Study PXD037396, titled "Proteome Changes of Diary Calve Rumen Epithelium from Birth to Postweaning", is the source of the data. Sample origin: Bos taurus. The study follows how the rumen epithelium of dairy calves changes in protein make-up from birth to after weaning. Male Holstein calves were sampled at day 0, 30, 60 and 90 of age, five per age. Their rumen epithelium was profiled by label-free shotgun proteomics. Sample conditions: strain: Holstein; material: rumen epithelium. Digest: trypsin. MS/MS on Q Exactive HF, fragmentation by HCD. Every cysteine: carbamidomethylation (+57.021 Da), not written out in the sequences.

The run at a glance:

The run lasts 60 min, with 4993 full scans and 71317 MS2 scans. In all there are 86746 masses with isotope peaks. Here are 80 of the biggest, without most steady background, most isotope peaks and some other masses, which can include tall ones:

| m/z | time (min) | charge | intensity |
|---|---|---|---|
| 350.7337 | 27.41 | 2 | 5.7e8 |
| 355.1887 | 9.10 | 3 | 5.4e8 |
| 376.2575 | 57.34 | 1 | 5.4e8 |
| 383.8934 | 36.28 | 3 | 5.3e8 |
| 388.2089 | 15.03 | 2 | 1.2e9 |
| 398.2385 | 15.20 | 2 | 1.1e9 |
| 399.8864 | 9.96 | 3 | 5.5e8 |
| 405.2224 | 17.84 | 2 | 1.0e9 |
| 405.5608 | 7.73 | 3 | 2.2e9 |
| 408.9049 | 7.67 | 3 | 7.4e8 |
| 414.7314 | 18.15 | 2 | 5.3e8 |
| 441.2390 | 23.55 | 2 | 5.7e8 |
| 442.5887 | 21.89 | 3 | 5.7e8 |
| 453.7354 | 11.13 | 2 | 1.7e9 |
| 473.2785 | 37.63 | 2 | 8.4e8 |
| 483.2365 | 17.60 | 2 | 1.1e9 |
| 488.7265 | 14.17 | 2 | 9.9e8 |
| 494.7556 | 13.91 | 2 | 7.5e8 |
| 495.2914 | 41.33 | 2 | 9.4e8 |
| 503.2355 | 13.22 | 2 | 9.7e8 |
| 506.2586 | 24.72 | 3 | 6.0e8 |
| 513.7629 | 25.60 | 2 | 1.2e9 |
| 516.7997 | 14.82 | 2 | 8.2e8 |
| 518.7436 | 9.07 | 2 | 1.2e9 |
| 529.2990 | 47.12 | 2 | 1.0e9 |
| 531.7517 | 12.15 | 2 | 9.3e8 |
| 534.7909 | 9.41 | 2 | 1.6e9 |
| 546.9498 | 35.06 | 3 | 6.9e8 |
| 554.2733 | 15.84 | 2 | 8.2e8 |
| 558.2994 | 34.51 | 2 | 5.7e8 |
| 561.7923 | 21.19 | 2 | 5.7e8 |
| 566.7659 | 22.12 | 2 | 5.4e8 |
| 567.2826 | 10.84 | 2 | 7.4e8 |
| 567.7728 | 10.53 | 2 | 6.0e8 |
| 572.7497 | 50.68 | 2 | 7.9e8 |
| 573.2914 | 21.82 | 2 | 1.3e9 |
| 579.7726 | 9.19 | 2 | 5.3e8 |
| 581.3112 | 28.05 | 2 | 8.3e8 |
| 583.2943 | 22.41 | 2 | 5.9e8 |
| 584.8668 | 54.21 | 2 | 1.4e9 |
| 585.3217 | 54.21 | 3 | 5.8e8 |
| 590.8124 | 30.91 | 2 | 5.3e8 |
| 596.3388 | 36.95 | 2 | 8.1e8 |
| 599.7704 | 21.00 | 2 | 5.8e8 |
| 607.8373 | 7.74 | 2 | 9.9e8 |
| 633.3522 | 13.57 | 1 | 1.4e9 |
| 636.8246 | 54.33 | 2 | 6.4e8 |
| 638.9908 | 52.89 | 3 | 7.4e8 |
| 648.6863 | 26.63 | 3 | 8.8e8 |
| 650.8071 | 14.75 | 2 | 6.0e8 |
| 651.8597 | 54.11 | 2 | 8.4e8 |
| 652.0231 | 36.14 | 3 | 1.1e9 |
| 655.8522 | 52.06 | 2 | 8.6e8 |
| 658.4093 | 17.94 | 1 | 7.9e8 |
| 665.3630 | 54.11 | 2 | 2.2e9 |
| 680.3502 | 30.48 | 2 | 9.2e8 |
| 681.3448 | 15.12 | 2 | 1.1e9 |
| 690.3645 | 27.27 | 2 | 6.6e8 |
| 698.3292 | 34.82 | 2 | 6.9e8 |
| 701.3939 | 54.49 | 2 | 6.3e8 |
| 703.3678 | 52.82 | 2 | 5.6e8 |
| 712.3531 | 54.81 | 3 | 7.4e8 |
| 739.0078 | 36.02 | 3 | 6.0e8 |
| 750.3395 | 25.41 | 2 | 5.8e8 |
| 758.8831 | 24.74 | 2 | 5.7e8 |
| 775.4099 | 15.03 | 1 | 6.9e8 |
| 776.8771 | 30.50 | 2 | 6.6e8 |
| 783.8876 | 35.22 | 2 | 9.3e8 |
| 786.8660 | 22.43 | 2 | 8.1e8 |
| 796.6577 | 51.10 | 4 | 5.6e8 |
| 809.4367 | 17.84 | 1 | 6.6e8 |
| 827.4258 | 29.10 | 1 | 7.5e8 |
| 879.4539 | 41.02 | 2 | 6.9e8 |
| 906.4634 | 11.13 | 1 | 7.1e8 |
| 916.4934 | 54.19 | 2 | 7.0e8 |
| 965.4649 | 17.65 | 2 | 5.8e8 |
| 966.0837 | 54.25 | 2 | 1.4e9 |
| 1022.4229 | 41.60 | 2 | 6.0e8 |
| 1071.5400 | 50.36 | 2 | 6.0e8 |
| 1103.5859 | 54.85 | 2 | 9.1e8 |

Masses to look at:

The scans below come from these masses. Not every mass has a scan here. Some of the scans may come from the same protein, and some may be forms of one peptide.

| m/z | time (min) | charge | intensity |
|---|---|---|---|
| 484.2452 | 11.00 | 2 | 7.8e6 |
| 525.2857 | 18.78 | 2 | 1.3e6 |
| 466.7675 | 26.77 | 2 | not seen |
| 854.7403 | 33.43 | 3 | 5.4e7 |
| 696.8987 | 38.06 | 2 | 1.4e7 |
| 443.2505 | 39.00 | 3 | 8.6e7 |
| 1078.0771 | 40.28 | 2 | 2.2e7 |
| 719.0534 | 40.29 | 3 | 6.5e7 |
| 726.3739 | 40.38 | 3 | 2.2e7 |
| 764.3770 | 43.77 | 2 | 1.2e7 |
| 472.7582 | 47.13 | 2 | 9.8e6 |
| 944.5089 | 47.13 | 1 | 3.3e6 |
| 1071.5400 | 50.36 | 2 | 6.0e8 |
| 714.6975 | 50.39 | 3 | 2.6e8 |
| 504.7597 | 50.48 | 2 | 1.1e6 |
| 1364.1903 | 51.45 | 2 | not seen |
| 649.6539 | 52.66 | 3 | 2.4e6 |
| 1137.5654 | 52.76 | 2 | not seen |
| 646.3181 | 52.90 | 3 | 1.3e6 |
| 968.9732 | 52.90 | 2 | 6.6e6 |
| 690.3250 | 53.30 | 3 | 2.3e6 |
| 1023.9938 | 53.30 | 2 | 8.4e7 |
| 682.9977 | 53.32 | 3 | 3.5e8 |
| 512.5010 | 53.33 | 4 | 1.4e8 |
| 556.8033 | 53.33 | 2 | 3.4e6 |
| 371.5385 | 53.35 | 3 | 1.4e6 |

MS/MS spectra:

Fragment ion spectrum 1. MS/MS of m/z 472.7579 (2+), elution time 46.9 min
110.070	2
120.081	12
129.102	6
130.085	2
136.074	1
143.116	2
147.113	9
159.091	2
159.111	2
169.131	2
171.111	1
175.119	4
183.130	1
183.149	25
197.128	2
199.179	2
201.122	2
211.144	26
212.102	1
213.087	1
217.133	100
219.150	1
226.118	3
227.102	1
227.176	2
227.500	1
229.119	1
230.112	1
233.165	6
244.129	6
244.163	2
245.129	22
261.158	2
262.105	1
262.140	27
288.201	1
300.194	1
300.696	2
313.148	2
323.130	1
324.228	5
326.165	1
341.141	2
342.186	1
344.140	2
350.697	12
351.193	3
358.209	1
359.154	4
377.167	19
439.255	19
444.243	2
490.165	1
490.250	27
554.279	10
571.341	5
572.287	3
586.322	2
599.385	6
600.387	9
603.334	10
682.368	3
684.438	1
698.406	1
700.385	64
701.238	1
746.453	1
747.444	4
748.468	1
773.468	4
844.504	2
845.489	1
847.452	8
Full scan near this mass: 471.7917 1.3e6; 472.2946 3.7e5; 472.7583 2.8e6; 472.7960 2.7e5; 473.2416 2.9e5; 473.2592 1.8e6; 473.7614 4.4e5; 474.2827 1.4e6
Candidate: PFPIIDDK (prob. 0.99)
From: Peroxiredoxin-6 (PRDX6, O77834)
Ions assigned:
imm. F	120.081
y1-H2O	129.102
y1-NH3	130.085
y1	147.113
internal PI-CO	183.149
internal II-CO	199.179
internal ID-CO	201.122
internal PI	211.144
a2	217.133
internal II	227.176
internal ID	229.119
y2-H2O	244.129
b2	245.129
y2	262.140
internal PII	324.228
y6^2	350.697
y3-H2O	359.154
y3	377.167
internal PIID	439.255
y4	490.250
internal PIIDD	554.279
y5	603.334
y6	700.385
y7	847.452

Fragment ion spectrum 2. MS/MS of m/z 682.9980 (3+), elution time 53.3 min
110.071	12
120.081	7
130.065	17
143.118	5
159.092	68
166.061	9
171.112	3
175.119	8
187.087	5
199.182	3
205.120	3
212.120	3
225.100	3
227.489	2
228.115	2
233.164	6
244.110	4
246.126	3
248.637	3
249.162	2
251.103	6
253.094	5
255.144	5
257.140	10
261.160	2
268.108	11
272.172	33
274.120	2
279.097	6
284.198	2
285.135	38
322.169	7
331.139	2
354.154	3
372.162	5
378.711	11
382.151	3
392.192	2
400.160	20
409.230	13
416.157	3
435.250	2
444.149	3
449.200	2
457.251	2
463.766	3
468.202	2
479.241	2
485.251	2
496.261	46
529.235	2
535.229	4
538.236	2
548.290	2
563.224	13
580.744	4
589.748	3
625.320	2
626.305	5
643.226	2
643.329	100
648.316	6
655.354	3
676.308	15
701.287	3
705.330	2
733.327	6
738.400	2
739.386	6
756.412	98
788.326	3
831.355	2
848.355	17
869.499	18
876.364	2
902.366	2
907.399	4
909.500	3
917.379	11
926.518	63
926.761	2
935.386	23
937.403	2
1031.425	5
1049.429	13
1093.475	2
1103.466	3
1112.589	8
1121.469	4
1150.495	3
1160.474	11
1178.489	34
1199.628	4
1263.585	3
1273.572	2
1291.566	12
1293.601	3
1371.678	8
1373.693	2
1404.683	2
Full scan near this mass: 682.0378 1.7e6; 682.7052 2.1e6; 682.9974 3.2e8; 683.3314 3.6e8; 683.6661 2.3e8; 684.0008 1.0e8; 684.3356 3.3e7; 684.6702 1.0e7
Candidate: FHDYLGDSWGILFSHPR (prob. 0.99)
From: Peroxiredoxin-6 (PRDX6, O77834)
Ions assigned:
imm. H	110.071
imm. F	120.081
internal LG-CO	143.118
imm. W	159.092
internal LG	171.112
y1	175.119
y3^2	205.120
internal SH	225.100
internal LF-CO	233.164
internal WG	244.110
y4^2	248.637
internal DY-CO	251.103
internal HD	253.094
y2-NH3	255.144
a2	257.140
internal LF	261.160
y2	272.172
internal SW	274.120
internal DY	279.097
internal GIL	284.198
b2	285.135
y5^2	322.169
internal SWG	331.139
a3	372.162
y6^2	378.711
b3-H2O	382.151
b3	400.160
y3	409.230
internal HDY	416.157
y7^2	435.250
internal DYLG	449.200
y8^2	463.766
b8^2	468.202
y4-NH3	479.241
internal LFSH	485.251
y4	496.261
a4	535.229
y9-NH3^2	548.290
b4	563.224
b10-H2O^2	580.744
b10^2	589.748
y5-H2O	625.320
y5-NH3	626.305
y5	643.329
a5	648.316
b5	676.308
a6	705.330
b6	733.327
y6-H2O	738.400
y6-NH3	739.386
y6	756.412
b7	848.355
y7	869.499
a8	907.399
y8-NH3	909.500
b8-H2O	917.379
y8	926.518
b8	935.386
a9	1093.475
b9-H2O	1103.466
y9	1112.589
b9	1121.469
a10	1150.495
b10-H2O	1160.474
b10	1178.489
y10	1199.628
a11	1263.585
b11-H2O	1273.572
b11	1291.566
y12	1371.678

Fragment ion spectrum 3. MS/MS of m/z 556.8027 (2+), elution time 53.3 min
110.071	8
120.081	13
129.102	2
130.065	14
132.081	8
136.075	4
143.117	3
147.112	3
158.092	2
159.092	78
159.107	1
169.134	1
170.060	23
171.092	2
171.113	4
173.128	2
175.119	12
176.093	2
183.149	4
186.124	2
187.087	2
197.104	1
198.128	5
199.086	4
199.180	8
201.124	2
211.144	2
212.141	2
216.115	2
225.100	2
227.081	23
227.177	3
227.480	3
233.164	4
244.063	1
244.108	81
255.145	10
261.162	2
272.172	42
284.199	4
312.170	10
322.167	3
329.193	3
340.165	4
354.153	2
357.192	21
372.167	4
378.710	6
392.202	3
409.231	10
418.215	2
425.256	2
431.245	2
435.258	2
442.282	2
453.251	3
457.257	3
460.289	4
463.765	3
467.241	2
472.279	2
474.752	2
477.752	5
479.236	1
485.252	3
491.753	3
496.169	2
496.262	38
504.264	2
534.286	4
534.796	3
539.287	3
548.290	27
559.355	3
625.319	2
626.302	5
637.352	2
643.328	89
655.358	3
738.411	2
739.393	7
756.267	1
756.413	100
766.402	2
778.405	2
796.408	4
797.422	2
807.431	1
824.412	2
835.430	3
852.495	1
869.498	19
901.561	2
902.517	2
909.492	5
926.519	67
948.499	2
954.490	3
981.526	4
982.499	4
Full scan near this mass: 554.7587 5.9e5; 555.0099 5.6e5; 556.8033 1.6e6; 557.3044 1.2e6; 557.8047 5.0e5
Compared with scan 2, the neutral mass is about 934.38 Da lighter. The two peak together, so the shorter may have broken off the longer in the ion source. The peaks in common include scan 2's y5, y5^2, y6, y6^2, y7, y7^2, y8 and y8^2. Moved by the same mass: that scan's b10 to 244.108 (b2 here), b11 to 357.192 (b3 here).
Candidate: WGILFSHPR (prob. 0.99)
From: Peroxiredoxin-6 (PRDX6, O77834)
Ions assigned:
imm. H	110.071
imm. F	120.081
internal GI-CO	143.117
y1-NH3	158.092
imm. W	159.092
internal GI	171.113
y1	175.119
internal SH-CO	197.104
internal IL-CO	199.180
a2	216.115
internal SH	225.100
internal IL	227.177
internal LF-CO	233.164
b2	244.108
y2-NH3	255.145
internal LF	261.162
y2	272.172
internal GIL	284.199
y5^2	322.167
a3	329.193
internal FSH-H2O	354.153
b3	357.192
internal FSH	372.167
y6^2	378.710
y3-NH3	392.202
y3	409.231
y7^2	435.258
y8^2	463.765
y4-NH3	479.236
internal LFSH	485.252
y4	496.262
precursor-NH3^2	548.290
y5-H2O	625.319
y5-NH3	626.302
y5	643.328
y6-H2O	738.411
y6-NH3	739.393
y6	756.413
y7	869.498
y8-NH3	909.492
y8	926.519

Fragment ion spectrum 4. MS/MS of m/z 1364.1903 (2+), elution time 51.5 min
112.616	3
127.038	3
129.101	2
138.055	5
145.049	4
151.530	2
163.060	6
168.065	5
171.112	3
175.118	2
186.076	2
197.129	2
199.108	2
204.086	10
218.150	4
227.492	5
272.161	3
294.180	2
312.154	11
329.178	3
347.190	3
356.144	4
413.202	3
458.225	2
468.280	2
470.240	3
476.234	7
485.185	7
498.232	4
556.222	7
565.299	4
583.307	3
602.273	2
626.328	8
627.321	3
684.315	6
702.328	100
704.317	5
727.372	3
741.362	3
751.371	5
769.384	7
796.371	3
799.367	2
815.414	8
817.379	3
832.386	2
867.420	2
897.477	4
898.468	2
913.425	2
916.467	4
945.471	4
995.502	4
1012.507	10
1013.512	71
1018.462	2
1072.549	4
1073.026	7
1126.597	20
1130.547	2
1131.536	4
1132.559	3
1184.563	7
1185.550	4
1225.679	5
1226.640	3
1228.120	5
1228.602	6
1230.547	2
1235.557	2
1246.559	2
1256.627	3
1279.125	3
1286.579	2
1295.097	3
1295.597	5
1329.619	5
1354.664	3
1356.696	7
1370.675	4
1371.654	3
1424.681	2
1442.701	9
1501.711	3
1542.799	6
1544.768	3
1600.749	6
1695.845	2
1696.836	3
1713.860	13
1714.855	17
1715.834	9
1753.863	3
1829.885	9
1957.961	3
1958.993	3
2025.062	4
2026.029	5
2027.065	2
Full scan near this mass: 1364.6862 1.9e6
Candidate: VATPVDWKNGDSVM(ox)VLPTVPEEEAK (prob. 0.90)
From: a variant or close relative of Peroxiredoxin-6 (PRDX6, O77834)
Ions assigned:
y1-H2O	129.101
b2	171.112
internal PV	197.129
internal TP	199.108
y2	218.150
b3	272.161
internal PVD	312.154
y3-H2O	329.178
y3	347.190
internal PEE	356.144
internal TPVD	413.202
y4-H2O	458.225
b5	468.280
y4	476.234
internal PEEE	485.185
internal PVDW	498.232
internal PEEEA	556.222
b6-H2O	565.299
b6	583.307
internal PVDWK	626.328
y6-H2O	684.315
y6	702.328
b7-H2O	751.371
b7	769.384
b8	897.477
b19^2	1013.512
y19^2	1073.026
y20^2	1130.547
y22^2	1228.602
y23^2	1279.125
y14	1544.768
y18	1958.993
b19	2026.029

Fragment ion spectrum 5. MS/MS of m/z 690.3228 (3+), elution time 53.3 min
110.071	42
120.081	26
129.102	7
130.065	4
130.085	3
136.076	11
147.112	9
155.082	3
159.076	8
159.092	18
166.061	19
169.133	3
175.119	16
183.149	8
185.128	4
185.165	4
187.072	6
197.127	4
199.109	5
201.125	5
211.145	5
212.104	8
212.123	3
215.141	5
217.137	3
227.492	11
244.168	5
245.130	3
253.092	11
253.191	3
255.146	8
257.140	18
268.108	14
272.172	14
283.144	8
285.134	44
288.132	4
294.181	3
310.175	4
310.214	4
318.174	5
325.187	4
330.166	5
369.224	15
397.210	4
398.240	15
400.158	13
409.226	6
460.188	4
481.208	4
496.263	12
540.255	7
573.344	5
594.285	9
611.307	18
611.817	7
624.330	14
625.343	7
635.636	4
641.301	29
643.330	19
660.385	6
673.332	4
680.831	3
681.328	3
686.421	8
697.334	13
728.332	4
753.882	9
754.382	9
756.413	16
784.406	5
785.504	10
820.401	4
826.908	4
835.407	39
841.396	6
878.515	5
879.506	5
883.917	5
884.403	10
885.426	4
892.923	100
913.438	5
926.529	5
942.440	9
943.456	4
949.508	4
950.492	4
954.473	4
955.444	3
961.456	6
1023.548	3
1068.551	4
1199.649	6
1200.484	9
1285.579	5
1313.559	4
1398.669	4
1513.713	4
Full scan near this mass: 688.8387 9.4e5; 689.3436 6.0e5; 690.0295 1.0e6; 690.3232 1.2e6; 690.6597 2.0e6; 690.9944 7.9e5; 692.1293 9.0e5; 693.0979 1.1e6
Against scan 2, the neutral mass is about 21.97 Da heavier. Shared peaks include that scan's y1, y2, y3, y4, y5, y6, y8 and y10. Moved by the same mass: scan 2's b10 to 1200.484, b11 to 1313.559.
Candidate: FHDYLGDSWGILFSHPR with a sodium ion in place of a proton (+21.982 Da) (unlocalised) (prob. 0.90)
From: Peroxiredoxin-6 (PRDX6, O77834)
Ions assigned:
imm. H	110.071
imm. F	120.081
imm. Y	136.076
imm. W	159.092
y1	175.119
internal HD	253.092
y2-NH3	255.146
a2	257.140
y2	272.172
b2	285.134
b3	400.158
y3	409.226
y4	496.263
y16^3	641.301
y5	643.330
y12^2	697.334
y13^2	753.882
y13^2 isotope	754.382
y6	756.413
y14-NH3^2	826.908
y14^2	835.407
y15-H2O^2	883.917
y15-NH3^2	884.403
y15^2	892.923
y8	926.529
y16^2	961.456
y10	1199.649
b10	1200.484
b11	1313.559

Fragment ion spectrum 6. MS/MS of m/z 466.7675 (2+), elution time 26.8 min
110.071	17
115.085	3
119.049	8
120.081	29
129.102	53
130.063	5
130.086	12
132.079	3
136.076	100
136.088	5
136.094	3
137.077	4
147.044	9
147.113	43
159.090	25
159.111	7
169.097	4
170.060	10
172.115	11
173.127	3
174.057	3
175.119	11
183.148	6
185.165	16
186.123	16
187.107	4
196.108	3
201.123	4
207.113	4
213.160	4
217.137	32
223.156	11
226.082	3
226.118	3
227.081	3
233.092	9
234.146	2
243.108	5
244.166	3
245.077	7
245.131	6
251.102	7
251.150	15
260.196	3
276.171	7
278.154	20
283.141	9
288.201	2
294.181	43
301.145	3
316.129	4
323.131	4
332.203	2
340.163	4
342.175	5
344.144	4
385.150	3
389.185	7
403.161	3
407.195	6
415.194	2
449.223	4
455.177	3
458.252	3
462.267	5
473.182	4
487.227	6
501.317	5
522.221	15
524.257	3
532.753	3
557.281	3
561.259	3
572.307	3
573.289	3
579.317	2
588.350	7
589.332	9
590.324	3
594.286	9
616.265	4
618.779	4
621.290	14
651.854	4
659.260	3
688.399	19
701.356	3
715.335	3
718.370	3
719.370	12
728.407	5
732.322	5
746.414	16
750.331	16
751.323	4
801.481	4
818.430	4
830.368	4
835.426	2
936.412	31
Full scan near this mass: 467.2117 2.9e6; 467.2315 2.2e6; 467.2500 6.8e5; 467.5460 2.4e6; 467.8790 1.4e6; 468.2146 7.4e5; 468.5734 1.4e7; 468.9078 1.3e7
Candidate: MIVNQLSK (prob. 0.90)
From: Junction plakoglobin (JUP, Q8SPJ1)
Ions assigned:
y1-H2O	129.102
y1-NH3	130.086
y1	147.113
a2	217.137
y2	234.146
b2	245.131
b4	458.252
y5-NH3	572.307
y5	589.332
y6	688.399
y7	801.481

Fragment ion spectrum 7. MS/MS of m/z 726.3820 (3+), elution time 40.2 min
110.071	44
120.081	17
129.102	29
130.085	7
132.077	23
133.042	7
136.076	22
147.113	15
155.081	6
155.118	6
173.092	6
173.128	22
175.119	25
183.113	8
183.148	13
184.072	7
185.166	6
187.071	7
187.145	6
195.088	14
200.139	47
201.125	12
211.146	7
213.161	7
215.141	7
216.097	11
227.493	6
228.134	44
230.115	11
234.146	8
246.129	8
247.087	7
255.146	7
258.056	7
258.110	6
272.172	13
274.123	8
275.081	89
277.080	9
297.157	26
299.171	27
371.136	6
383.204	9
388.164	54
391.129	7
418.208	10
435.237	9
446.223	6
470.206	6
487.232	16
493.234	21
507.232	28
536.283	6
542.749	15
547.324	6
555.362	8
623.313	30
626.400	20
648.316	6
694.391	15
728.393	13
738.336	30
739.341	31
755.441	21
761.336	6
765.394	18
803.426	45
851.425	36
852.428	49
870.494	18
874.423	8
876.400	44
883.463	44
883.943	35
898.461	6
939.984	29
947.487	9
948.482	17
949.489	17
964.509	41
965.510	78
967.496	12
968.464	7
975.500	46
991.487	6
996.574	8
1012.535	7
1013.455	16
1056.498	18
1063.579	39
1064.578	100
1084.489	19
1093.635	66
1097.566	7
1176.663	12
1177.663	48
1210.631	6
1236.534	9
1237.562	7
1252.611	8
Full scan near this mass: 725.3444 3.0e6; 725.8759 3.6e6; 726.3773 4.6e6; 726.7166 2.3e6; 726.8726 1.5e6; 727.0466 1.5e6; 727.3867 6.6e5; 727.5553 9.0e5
Candidate: not identified

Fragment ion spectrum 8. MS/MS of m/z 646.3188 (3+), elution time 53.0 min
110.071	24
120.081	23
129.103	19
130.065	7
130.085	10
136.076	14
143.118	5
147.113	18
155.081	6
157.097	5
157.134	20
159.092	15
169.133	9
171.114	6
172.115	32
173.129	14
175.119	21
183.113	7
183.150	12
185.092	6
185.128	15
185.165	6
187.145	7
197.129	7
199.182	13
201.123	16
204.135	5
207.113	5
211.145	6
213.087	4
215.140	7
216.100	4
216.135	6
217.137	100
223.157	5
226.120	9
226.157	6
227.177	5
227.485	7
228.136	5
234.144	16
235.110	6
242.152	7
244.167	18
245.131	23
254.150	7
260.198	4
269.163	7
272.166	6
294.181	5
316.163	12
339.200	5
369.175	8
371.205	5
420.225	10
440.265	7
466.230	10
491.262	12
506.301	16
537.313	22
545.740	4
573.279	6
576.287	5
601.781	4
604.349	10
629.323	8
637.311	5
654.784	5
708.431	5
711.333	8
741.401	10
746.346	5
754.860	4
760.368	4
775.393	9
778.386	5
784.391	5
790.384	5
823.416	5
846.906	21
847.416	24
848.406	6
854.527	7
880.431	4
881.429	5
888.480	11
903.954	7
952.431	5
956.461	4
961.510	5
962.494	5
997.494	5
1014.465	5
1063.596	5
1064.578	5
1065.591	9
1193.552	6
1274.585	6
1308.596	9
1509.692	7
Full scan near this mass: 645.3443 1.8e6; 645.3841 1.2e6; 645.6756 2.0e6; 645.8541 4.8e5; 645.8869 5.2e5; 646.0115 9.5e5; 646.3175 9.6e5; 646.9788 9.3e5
Candidate: MIALSIDSVEDHLAWSK plus a sodium ion in place of a proton (+21.982 Da), site not determined (prob. 0.90)
From: Peroxiredoxin-6 (PRDX6, O77834)
Ions assigned:
imm. H	110.071
y1-H2O	129.103
y1-NH3	130.085
y1	147.113
imm. W	159.092
y2-H2O	216.135
a2	217.137
y2	234.144
b2	245.131
b3	316.163
y6^2	371.205
y3	420.225
y4	491.262
y5	604.349
y11^2	654.784
y12^2	711.333
y6	741.401
y13-NH3^2	746.346
y13^2	754.860
y15^2	846.906
y10	1193.552
y11	1308.596

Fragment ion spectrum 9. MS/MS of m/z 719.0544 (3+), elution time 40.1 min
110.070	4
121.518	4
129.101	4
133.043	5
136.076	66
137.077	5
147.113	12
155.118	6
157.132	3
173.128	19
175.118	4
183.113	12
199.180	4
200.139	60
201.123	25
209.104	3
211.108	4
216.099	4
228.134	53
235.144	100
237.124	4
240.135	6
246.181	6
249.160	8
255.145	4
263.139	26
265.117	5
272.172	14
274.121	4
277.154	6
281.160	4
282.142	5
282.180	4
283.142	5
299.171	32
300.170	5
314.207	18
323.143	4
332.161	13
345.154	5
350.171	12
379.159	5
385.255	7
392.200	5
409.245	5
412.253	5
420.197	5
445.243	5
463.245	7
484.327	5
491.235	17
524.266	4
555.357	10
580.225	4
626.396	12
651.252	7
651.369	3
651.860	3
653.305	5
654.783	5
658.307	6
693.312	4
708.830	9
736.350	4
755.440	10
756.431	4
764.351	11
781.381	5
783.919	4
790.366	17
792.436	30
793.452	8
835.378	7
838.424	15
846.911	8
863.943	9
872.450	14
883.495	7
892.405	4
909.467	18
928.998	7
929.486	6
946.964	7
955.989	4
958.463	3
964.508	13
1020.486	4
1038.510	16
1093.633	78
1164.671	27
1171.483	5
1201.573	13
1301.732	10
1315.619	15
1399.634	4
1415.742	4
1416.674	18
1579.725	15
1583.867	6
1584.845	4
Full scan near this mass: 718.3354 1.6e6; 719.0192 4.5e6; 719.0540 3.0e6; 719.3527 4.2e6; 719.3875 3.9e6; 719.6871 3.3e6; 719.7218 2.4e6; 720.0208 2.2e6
Candidate: NLALCPANHAPLQEAAVIPR (prob. 0.99)
From: Junction plakoglobin (JUP, Q8SPJ1)
Ions assigned:
imm. H	110.070
imm. C(cam)	133.043
y1	175.118
a2	200.139
b2-NH3	211.108
b2	228.134
y2-NH3	255.145
y2	272.172
b3-H2O	281.160
b3-NH3	282.142
internal APL	282.180
internal PAN	283.142
b3	299.171
internal ANH	323.143
y3	385.255
b4	412.253
internal PANH	420.197
y4	484.327
internal PANHA	491.235
y5	555.357
y6	626.396
y12^2	651.369
y7	755.440
y15-NH3^2	783.919
y15^2	792.436
y16-NH3^2	863.943
y16^2	872.450
y8	883.495
y17^2	928.998
y18-NH3^2	955.989
y18^2	964.508
y10	1093.633
y11	1164.671
y12	1301.732
y15	1583.867
Another precursor seems to contribute: YVSLIYTNYEAGKEDYVK (3+, m/z 719.02): y1 147.113, y2 246.181, b2 263.139, b3 350.171, y3 409.245, y4 524.266, y7 838.424, y8 909.467, y9 1038.510, y10 1201.573, y11 1315.619, y13 1579.725

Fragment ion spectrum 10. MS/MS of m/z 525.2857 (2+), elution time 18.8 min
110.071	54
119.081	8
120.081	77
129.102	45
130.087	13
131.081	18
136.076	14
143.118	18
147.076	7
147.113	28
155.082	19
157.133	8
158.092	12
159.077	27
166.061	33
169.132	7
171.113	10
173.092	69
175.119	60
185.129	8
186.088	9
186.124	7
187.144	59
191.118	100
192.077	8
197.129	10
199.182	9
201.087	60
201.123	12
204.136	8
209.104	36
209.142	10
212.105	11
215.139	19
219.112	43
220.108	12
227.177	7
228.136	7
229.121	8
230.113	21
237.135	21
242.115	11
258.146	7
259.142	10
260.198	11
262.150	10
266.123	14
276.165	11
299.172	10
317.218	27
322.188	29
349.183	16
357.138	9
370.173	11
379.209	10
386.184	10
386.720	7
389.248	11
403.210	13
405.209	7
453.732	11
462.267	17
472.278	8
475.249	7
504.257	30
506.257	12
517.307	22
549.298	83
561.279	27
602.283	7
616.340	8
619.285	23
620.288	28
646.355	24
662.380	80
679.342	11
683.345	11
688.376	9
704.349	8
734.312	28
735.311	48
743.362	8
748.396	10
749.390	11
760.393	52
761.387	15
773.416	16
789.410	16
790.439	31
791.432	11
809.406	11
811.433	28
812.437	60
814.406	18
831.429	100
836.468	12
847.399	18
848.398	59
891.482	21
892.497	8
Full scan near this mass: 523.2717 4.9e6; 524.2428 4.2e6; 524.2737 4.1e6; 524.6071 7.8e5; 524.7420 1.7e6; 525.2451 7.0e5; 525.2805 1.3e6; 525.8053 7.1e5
Candidate: SATQLSLSSR (prob. 0.99)
From: Prostaglandin E synthase 2 (PTGES2, Q66LN0)
Ions assigned:
a2	131.081
y1-NH3	158.092
b2	159.077
y1	175.119
b3-H2O	242.115
y2	262.150
y3	349.183
b4-H2O	370.173
y7-H2O^2	386.720
y4	462.267
y5	549.298
y6	662.380
y7-NH3	773.416
y7	790.439
y8	891.482
Another precursor seems to contribute: AFANEQLTR (2+, m/z 525.27): b2 219.112, y2 276.165, y3 389.248, y4 517.307, y5 646.355, y6 760.393, y7 831.429

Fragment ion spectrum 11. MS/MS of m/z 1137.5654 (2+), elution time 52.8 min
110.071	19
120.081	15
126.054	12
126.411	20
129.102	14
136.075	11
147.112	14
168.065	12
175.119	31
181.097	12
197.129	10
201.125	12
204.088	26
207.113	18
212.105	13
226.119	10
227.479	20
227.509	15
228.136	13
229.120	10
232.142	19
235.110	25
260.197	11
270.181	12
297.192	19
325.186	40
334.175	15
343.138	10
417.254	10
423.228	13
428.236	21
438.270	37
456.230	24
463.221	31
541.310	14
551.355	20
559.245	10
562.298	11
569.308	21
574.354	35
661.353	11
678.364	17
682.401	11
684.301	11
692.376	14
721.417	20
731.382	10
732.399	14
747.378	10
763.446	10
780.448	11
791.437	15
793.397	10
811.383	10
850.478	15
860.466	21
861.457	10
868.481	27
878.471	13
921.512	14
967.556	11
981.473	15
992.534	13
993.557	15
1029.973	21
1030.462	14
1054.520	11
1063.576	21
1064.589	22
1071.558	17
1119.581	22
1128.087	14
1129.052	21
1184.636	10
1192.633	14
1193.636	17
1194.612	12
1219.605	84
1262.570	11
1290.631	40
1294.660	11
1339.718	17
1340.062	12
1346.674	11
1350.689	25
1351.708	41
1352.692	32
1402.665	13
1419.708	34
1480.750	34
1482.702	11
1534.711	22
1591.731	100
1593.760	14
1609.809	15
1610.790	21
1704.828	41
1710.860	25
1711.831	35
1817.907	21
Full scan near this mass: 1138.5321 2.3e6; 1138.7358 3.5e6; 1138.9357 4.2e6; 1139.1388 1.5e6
Candidate: MPGGLLLGDEAPNFEANTTIGR picked at isotope +1 (prob. 0.99)
From: Peroxiredoxin-6 (PRDX6, O77834)
Ions assigned:
imm. F	120.081
y1	175.119
internal PGG	212.105
internal GGL	228.136
y2	232.142
internal PGGL	325.186
b4	343.138
internal PGGLL	438.270
b5	456.230
internal PGGLLL	551.355
b6	569.308
y6	661.353
b7	682.401
b8-H2O	721.417
y7	732.399
y8	861.457
b11	1054.520
y21^2	1071.558
y11	1219.605
y12	1290.631
y13-NH3	1402.665
y13	1419.708
y14	1534.711
y15	1591.731
y16	1704.828
y17	1817.907

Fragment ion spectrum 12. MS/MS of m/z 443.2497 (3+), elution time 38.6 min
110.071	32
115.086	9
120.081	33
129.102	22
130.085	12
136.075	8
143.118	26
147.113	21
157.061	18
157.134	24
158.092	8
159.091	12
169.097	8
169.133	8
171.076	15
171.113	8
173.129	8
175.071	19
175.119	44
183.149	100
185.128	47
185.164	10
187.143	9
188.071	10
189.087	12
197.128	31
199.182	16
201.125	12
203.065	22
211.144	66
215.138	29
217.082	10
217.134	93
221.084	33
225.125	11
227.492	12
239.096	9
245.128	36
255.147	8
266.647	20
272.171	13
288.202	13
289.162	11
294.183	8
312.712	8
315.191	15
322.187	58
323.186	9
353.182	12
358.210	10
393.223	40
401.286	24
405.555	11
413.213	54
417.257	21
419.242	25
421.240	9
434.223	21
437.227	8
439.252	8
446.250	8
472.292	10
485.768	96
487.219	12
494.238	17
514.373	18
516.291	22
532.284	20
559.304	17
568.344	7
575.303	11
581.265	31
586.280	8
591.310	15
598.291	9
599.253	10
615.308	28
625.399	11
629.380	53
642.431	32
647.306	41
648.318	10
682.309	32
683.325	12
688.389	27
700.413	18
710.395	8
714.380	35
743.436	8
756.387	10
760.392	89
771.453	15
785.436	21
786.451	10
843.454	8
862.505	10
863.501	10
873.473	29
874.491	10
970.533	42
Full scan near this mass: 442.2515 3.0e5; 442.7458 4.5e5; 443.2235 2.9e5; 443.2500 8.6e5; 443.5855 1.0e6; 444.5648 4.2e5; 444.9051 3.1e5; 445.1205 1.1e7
Candidate: LPFPIIDDKNR (prob. 0.99)
From: Peroxiredoxin-6 (PRDX6, O77834)
Ions assigned:
imm. F	120.081
y1-NH3	158.092
y1	175.119
a2	183.149
b2	211.144
y4^2	266.647
y2	289.162
b3	358.210
y10^3	405.555
y3	417.257
internal PIID	439.252
y8^2	485.768
y4	532.284
y9^2	559.304
b5	568.344
y5	647.306
y6	760.392
y7	873.473
y8	970.533

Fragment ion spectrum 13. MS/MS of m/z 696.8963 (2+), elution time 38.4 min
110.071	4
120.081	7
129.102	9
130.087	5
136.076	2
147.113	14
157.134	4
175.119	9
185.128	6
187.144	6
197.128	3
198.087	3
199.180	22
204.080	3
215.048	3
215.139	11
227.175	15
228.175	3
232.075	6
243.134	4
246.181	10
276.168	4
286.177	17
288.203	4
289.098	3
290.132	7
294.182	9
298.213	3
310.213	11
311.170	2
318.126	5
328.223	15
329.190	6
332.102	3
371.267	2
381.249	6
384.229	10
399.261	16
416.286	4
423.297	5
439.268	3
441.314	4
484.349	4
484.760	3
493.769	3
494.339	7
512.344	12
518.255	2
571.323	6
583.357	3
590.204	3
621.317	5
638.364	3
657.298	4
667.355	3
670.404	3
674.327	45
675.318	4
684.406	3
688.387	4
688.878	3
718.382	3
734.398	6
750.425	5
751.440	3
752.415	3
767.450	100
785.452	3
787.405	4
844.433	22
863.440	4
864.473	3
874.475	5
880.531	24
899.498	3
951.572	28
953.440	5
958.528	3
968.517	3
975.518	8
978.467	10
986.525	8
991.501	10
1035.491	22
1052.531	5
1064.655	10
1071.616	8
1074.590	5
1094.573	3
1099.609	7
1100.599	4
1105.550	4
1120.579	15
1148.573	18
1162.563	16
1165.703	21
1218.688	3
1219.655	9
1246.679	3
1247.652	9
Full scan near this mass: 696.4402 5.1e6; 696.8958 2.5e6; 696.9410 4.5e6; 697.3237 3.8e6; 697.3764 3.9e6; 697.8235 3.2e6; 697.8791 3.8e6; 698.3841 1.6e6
Candidate: RVSVELTNSLFK (prob. 0.99)
From: Junction plakoglobin (JUP, Q8SPJ1)
Ions assigned:
imm. F	120.081
y1-H2O	129.102
y1-NH3	130.087
y1	147.113
internal VSV	286.177
y2	294.182
b7-H2O^2	384.229
b9-H2O^2	484.760
b9^2	493.769
b5	571.323
b6	684.406
precursor-NH3^2	688.387
b7-H2O	767.450
b7	785.452
b8	899.498
a9	958.528
b9-H2O	968.517
b9	986.525
a10	1071.616
b10	1099.609
y10-NH3	1120.579
y11-H2O	1218.688
y11-NH3	1219.655
b11	1246.679
Another precursor seems to contribute: ACGNFGIPCELR (2+, m/z 697.32): y1 175.119, b2 232.075, y2 288.203, b3 289.098, y5 674.327, y7 844.433, y8 991.501, y9 1105.550, y10 1162.563

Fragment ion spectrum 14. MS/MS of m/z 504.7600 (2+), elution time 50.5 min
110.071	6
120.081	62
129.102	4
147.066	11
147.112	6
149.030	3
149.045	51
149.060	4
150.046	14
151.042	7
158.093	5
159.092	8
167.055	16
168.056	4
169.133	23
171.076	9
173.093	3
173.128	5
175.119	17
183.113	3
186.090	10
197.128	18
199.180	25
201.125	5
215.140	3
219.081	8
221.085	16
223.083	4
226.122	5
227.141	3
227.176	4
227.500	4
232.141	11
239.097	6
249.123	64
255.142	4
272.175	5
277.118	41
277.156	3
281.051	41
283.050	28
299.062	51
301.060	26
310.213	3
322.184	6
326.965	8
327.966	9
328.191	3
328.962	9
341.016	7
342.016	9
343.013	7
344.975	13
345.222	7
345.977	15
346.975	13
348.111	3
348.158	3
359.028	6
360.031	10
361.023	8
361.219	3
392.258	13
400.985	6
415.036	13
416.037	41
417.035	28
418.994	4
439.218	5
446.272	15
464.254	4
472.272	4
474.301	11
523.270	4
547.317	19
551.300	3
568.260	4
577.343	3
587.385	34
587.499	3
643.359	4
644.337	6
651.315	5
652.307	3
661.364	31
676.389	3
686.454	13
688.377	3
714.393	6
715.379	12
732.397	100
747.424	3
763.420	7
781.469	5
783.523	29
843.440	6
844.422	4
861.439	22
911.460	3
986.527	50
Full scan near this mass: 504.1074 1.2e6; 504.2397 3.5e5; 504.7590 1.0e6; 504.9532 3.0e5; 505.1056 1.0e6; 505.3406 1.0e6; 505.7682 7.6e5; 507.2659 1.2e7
Candidate: FEANTTIGR (prob. 0.99)
From: Peroxiredoxin-6 (PRDX6, O77834)
Ions assigned:
imm. F	120.081
y1-NH3	158.093
y1	175.119
y2	232.141
a2	249.123
b2	277.118
y6-H2O^2	322.184
y3	345.222
b3	348.158
y4	446.272
y5	547.317
y6-H2O	643.359
y6-NH3	644.337
y6	661.364
y7-H2O	714.393
y7-NH3	715.379
y7	732.397
y8-H2O	843.440
y8-NH3	844.422
y8	861.439

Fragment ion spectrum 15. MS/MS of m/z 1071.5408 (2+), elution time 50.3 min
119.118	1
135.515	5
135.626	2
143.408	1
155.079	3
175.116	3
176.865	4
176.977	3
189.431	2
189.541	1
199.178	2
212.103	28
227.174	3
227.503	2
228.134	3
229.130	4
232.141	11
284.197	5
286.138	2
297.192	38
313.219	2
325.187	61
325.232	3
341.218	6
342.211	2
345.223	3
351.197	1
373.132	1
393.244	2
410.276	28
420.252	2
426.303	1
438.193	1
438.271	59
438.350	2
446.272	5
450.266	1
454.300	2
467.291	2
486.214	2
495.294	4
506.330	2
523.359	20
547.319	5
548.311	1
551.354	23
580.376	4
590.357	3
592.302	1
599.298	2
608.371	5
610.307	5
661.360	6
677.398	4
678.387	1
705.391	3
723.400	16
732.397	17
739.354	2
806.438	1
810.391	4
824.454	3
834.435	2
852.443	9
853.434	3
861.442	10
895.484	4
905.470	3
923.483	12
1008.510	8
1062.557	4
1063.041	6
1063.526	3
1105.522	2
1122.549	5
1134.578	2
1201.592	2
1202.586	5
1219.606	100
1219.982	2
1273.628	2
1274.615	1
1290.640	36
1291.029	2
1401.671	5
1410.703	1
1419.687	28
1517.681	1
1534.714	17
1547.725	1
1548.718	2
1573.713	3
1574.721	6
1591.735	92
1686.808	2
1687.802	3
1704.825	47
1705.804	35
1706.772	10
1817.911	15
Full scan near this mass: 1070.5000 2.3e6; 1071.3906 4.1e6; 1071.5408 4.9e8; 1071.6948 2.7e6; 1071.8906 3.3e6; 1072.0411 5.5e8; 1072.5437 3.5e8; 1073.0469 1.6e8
Against scan 14, this peptide measures about 1133.56 Da heavier. Shared peaks include scan 14's y1, y2, y3, y4, y5, y6, y7 and y8. Shifted by that mass: that scan's b2 to 1410.703 (b14 here).
Candidate: PGGLLLGDEAPNFEANTTIGR (prob. 0.99)
From: Peroxiredoxin-6 (PRDX6, O77834)
Ions assigned:
b2	155.079
y1	175.116
internal LL-CO	199.178
b3	212.103
internal LL	227.174
internal GGL	228.134
y2	232.141
internal GLL	284.197
internal LGD	286.138
a4	297.192
b4	325.187
internal GGLL	341.218
y3	345.223
a5	410.276
b5	438.271
y4	446.272
a6	523.359
y5	547.319
b6	551.354
b7	608.371
y11^2	610.307
y6	661.360
b8-H2O	705.391
b8	723.400
y7	732.397
a9	824.454
b9-H2O	834.435
b9	852.443
y8	861.442
a10	895.484
b10-H2O	905.470
b10	923.483
y9	1008.510
precursor-NH3^2	1063.041
y10-NH3	1105.522
y10	1122.549
b12	1134.578
y11-H2O	1201.592
y11-NH3	1202.586
y11	1219.606
y12-NH3	1273.628
y12	1290.640
y13-H2O	1401.671
b14	1410.703
y13	1419.687
y14-NH3	1517.681
y14	1534.714
y15-H2O	1573.713
y15-NH3	1574.721
y15	1591.735
y16-H2O	1686.808
y16-NH3	1687.802
y16	1704.825
y17	1817.911

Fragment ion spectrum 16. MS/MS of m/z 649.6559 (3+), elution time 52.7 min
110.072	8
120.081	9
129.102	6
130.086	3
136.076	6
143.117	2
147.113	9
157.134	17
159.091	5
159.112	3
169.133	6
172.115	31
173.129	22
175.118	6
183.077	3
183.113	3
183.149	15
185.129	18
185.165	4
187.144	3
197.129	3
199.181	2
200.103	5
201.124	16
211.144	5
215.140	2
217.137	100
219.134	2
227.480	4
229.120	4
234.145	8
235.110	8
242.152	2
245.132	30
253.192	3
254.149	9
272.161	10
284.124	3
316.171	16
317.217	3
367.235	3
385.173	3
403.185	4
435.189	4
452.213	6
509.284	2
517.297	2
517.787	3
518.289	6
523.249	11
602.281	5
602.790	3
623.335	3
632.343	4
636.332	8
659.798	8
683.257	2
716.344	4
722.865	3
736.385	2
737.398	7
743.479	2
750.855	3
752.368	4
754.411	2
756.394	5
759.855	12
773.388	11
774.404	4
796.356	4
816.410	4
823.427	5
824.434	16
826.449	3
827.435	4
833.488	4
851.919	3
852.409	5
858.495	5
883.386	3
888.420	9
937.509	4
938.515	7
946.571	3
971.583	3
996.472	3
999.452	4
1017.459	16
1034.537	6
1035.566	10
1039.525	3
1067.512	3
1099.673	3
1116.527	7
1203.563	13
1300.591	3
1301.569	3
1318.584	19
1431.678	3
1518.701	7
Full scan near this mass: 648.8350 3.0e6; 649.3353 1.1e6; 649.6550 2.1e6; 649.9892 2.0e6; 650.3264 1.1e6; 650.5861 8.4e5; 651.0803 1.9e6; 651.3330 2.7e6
Against scan 8, the neutral mass is about 10.01 Da heavier. Recurring here: scan 8's b2, b3, y1 and y2. Moved by the same mass, divided by the ion's charge: that scan's y10 to 1203.563, y11 to 1318.584, y11^2 to 659.798, y12^2 to 716.344, y13^2 to 759.855.
Candidate: MIALSIDSVEDHLAW(diox)SK (prob. 0.90)
From: Peroxiredoxin-6 (PRDX6, O77834)
Ions assigned:
imm. H	110.072
y1-H2O	129.102
y1-NH3	130.086
y1	147.113
internal IA-CO	157.134
imm. W	159.091
internal LS-CO	173.129
internal LS-H2O	183.113
internal IA	185.129
internal LS	201.124
a2	217.137
internal ID	229.120
y2	234.145
b2	245.132
internal ALS-H2O	254.149
internal ALS	272.161
b3	316.171
internal SIDS	403.185
y3-NH3	435.189
y3	452.213
y4	523.249
y10^2	602.281
y5	636.332
y11^2	659.798
y12^2	716.344
y13-H2O^2	750.855
y13^2	759.855
y6	773.388
y14^2	816.410
y15^2	851.919
y7	888.420
y8-H2O	999.452
y8	1017.459
y9	1116.527
y10	1203.563
y11-H2O	1300.591
y11-NH3	1301.569
y11	1318.584
y12	1431.678
y13	1518.701

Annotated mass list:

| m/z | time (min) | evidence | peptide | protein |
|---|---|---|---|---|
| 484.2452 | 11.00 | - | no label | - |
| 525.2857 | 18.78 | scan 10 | SATQLSLSSR | PTGES2 |
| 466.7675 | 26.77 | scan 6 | MIVNQLSK | JUP |
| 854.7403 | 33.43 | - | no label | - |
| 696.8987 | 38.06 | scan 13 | RVSVELTNSLFK | JUP |
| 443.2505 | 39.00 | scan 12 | LPFPIIDDKNR | PRDX6 |
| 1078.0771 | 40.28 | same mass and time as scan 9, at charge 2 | NLALCPANHAPLQEAAVIPR | JUP |
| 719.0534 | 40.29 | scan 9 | NLALCPANHAPLQEAAVIPR | JUP |
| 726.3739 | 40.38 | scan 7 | no label | - |
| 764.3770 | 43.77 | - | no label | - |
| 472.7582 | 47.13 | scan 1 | PFPIIDDK | PRDX6 |
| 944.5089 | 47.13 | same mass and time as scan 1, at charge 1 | PFPIIDDK | PRDX6 |
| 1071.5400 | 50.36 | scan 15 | PGGLLLGDEAPNFEANTTIGR | PRDX6 |
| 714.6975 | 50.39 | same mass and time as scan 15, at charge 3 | PGGLLLGDEAPNFEANTTIGR | PRDX6 |
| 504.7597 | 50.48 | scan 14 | FEANTTIGR | PRDX6 |
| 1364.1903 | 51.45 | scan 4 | VATPVDWKNGDSVM(ox)VLPTVPEEEAK | a variant or close relative of PRDX6 |
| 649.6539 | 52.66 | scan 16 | MIALSIDSVEDHLAW(diox)SK | PRDX6 |
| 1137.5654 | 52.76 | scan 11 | MPGGLLLGDEAPNFEANTTIGR picked at isotope +1 | PRDX6 |
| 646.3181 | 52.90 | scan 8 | MIALSIDSVEDHLAWSK plus a sodium ion in place of a proton (+21.982 Da), site not determined | PRDX6 |
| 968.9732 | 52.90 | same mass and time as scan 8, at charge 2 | MIALSIDSVEDHLAWSK with a sodium ion in place of a proton (+21.982 Da); the site is not settled | PRDX6 |
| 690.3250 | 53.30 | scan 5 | FHDYLGDSWGILFSHPR with a sodium ion in place of a proton (+21.982 Da); the site is not settled | PRDX6 |
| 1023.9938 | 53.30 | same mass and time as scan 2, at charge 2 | FHDYLGDSWGILFSHPR | PRDX6 |
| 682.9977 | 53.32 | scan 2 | FHDYLGDSWGILFSHPR | PRDX6 |
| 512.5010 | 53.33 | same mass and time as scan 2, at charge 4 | FHDYLGDSWGILFSHPR | PRDX6 |
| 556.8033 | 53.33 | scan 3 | WGILFSHPR | PRDX6 |
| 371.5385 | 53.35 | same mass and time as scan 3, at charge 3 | WGILFSHPR | PRDX6 |

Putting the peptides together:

- Scans 1, 2, 3, 4, 5, 8, 11, 12, 14, 15 and 16: 9 peptides of Peroxiredoxin-6 (PRDX6, O77834) or of its close relatives.
- Scans 6, 9 and 13: 3 peptides of Junction plakoglobin (JUP, Q8SPJ1). These scans cover residues 164-171, 507-526 and 663-674 of its 745 residues.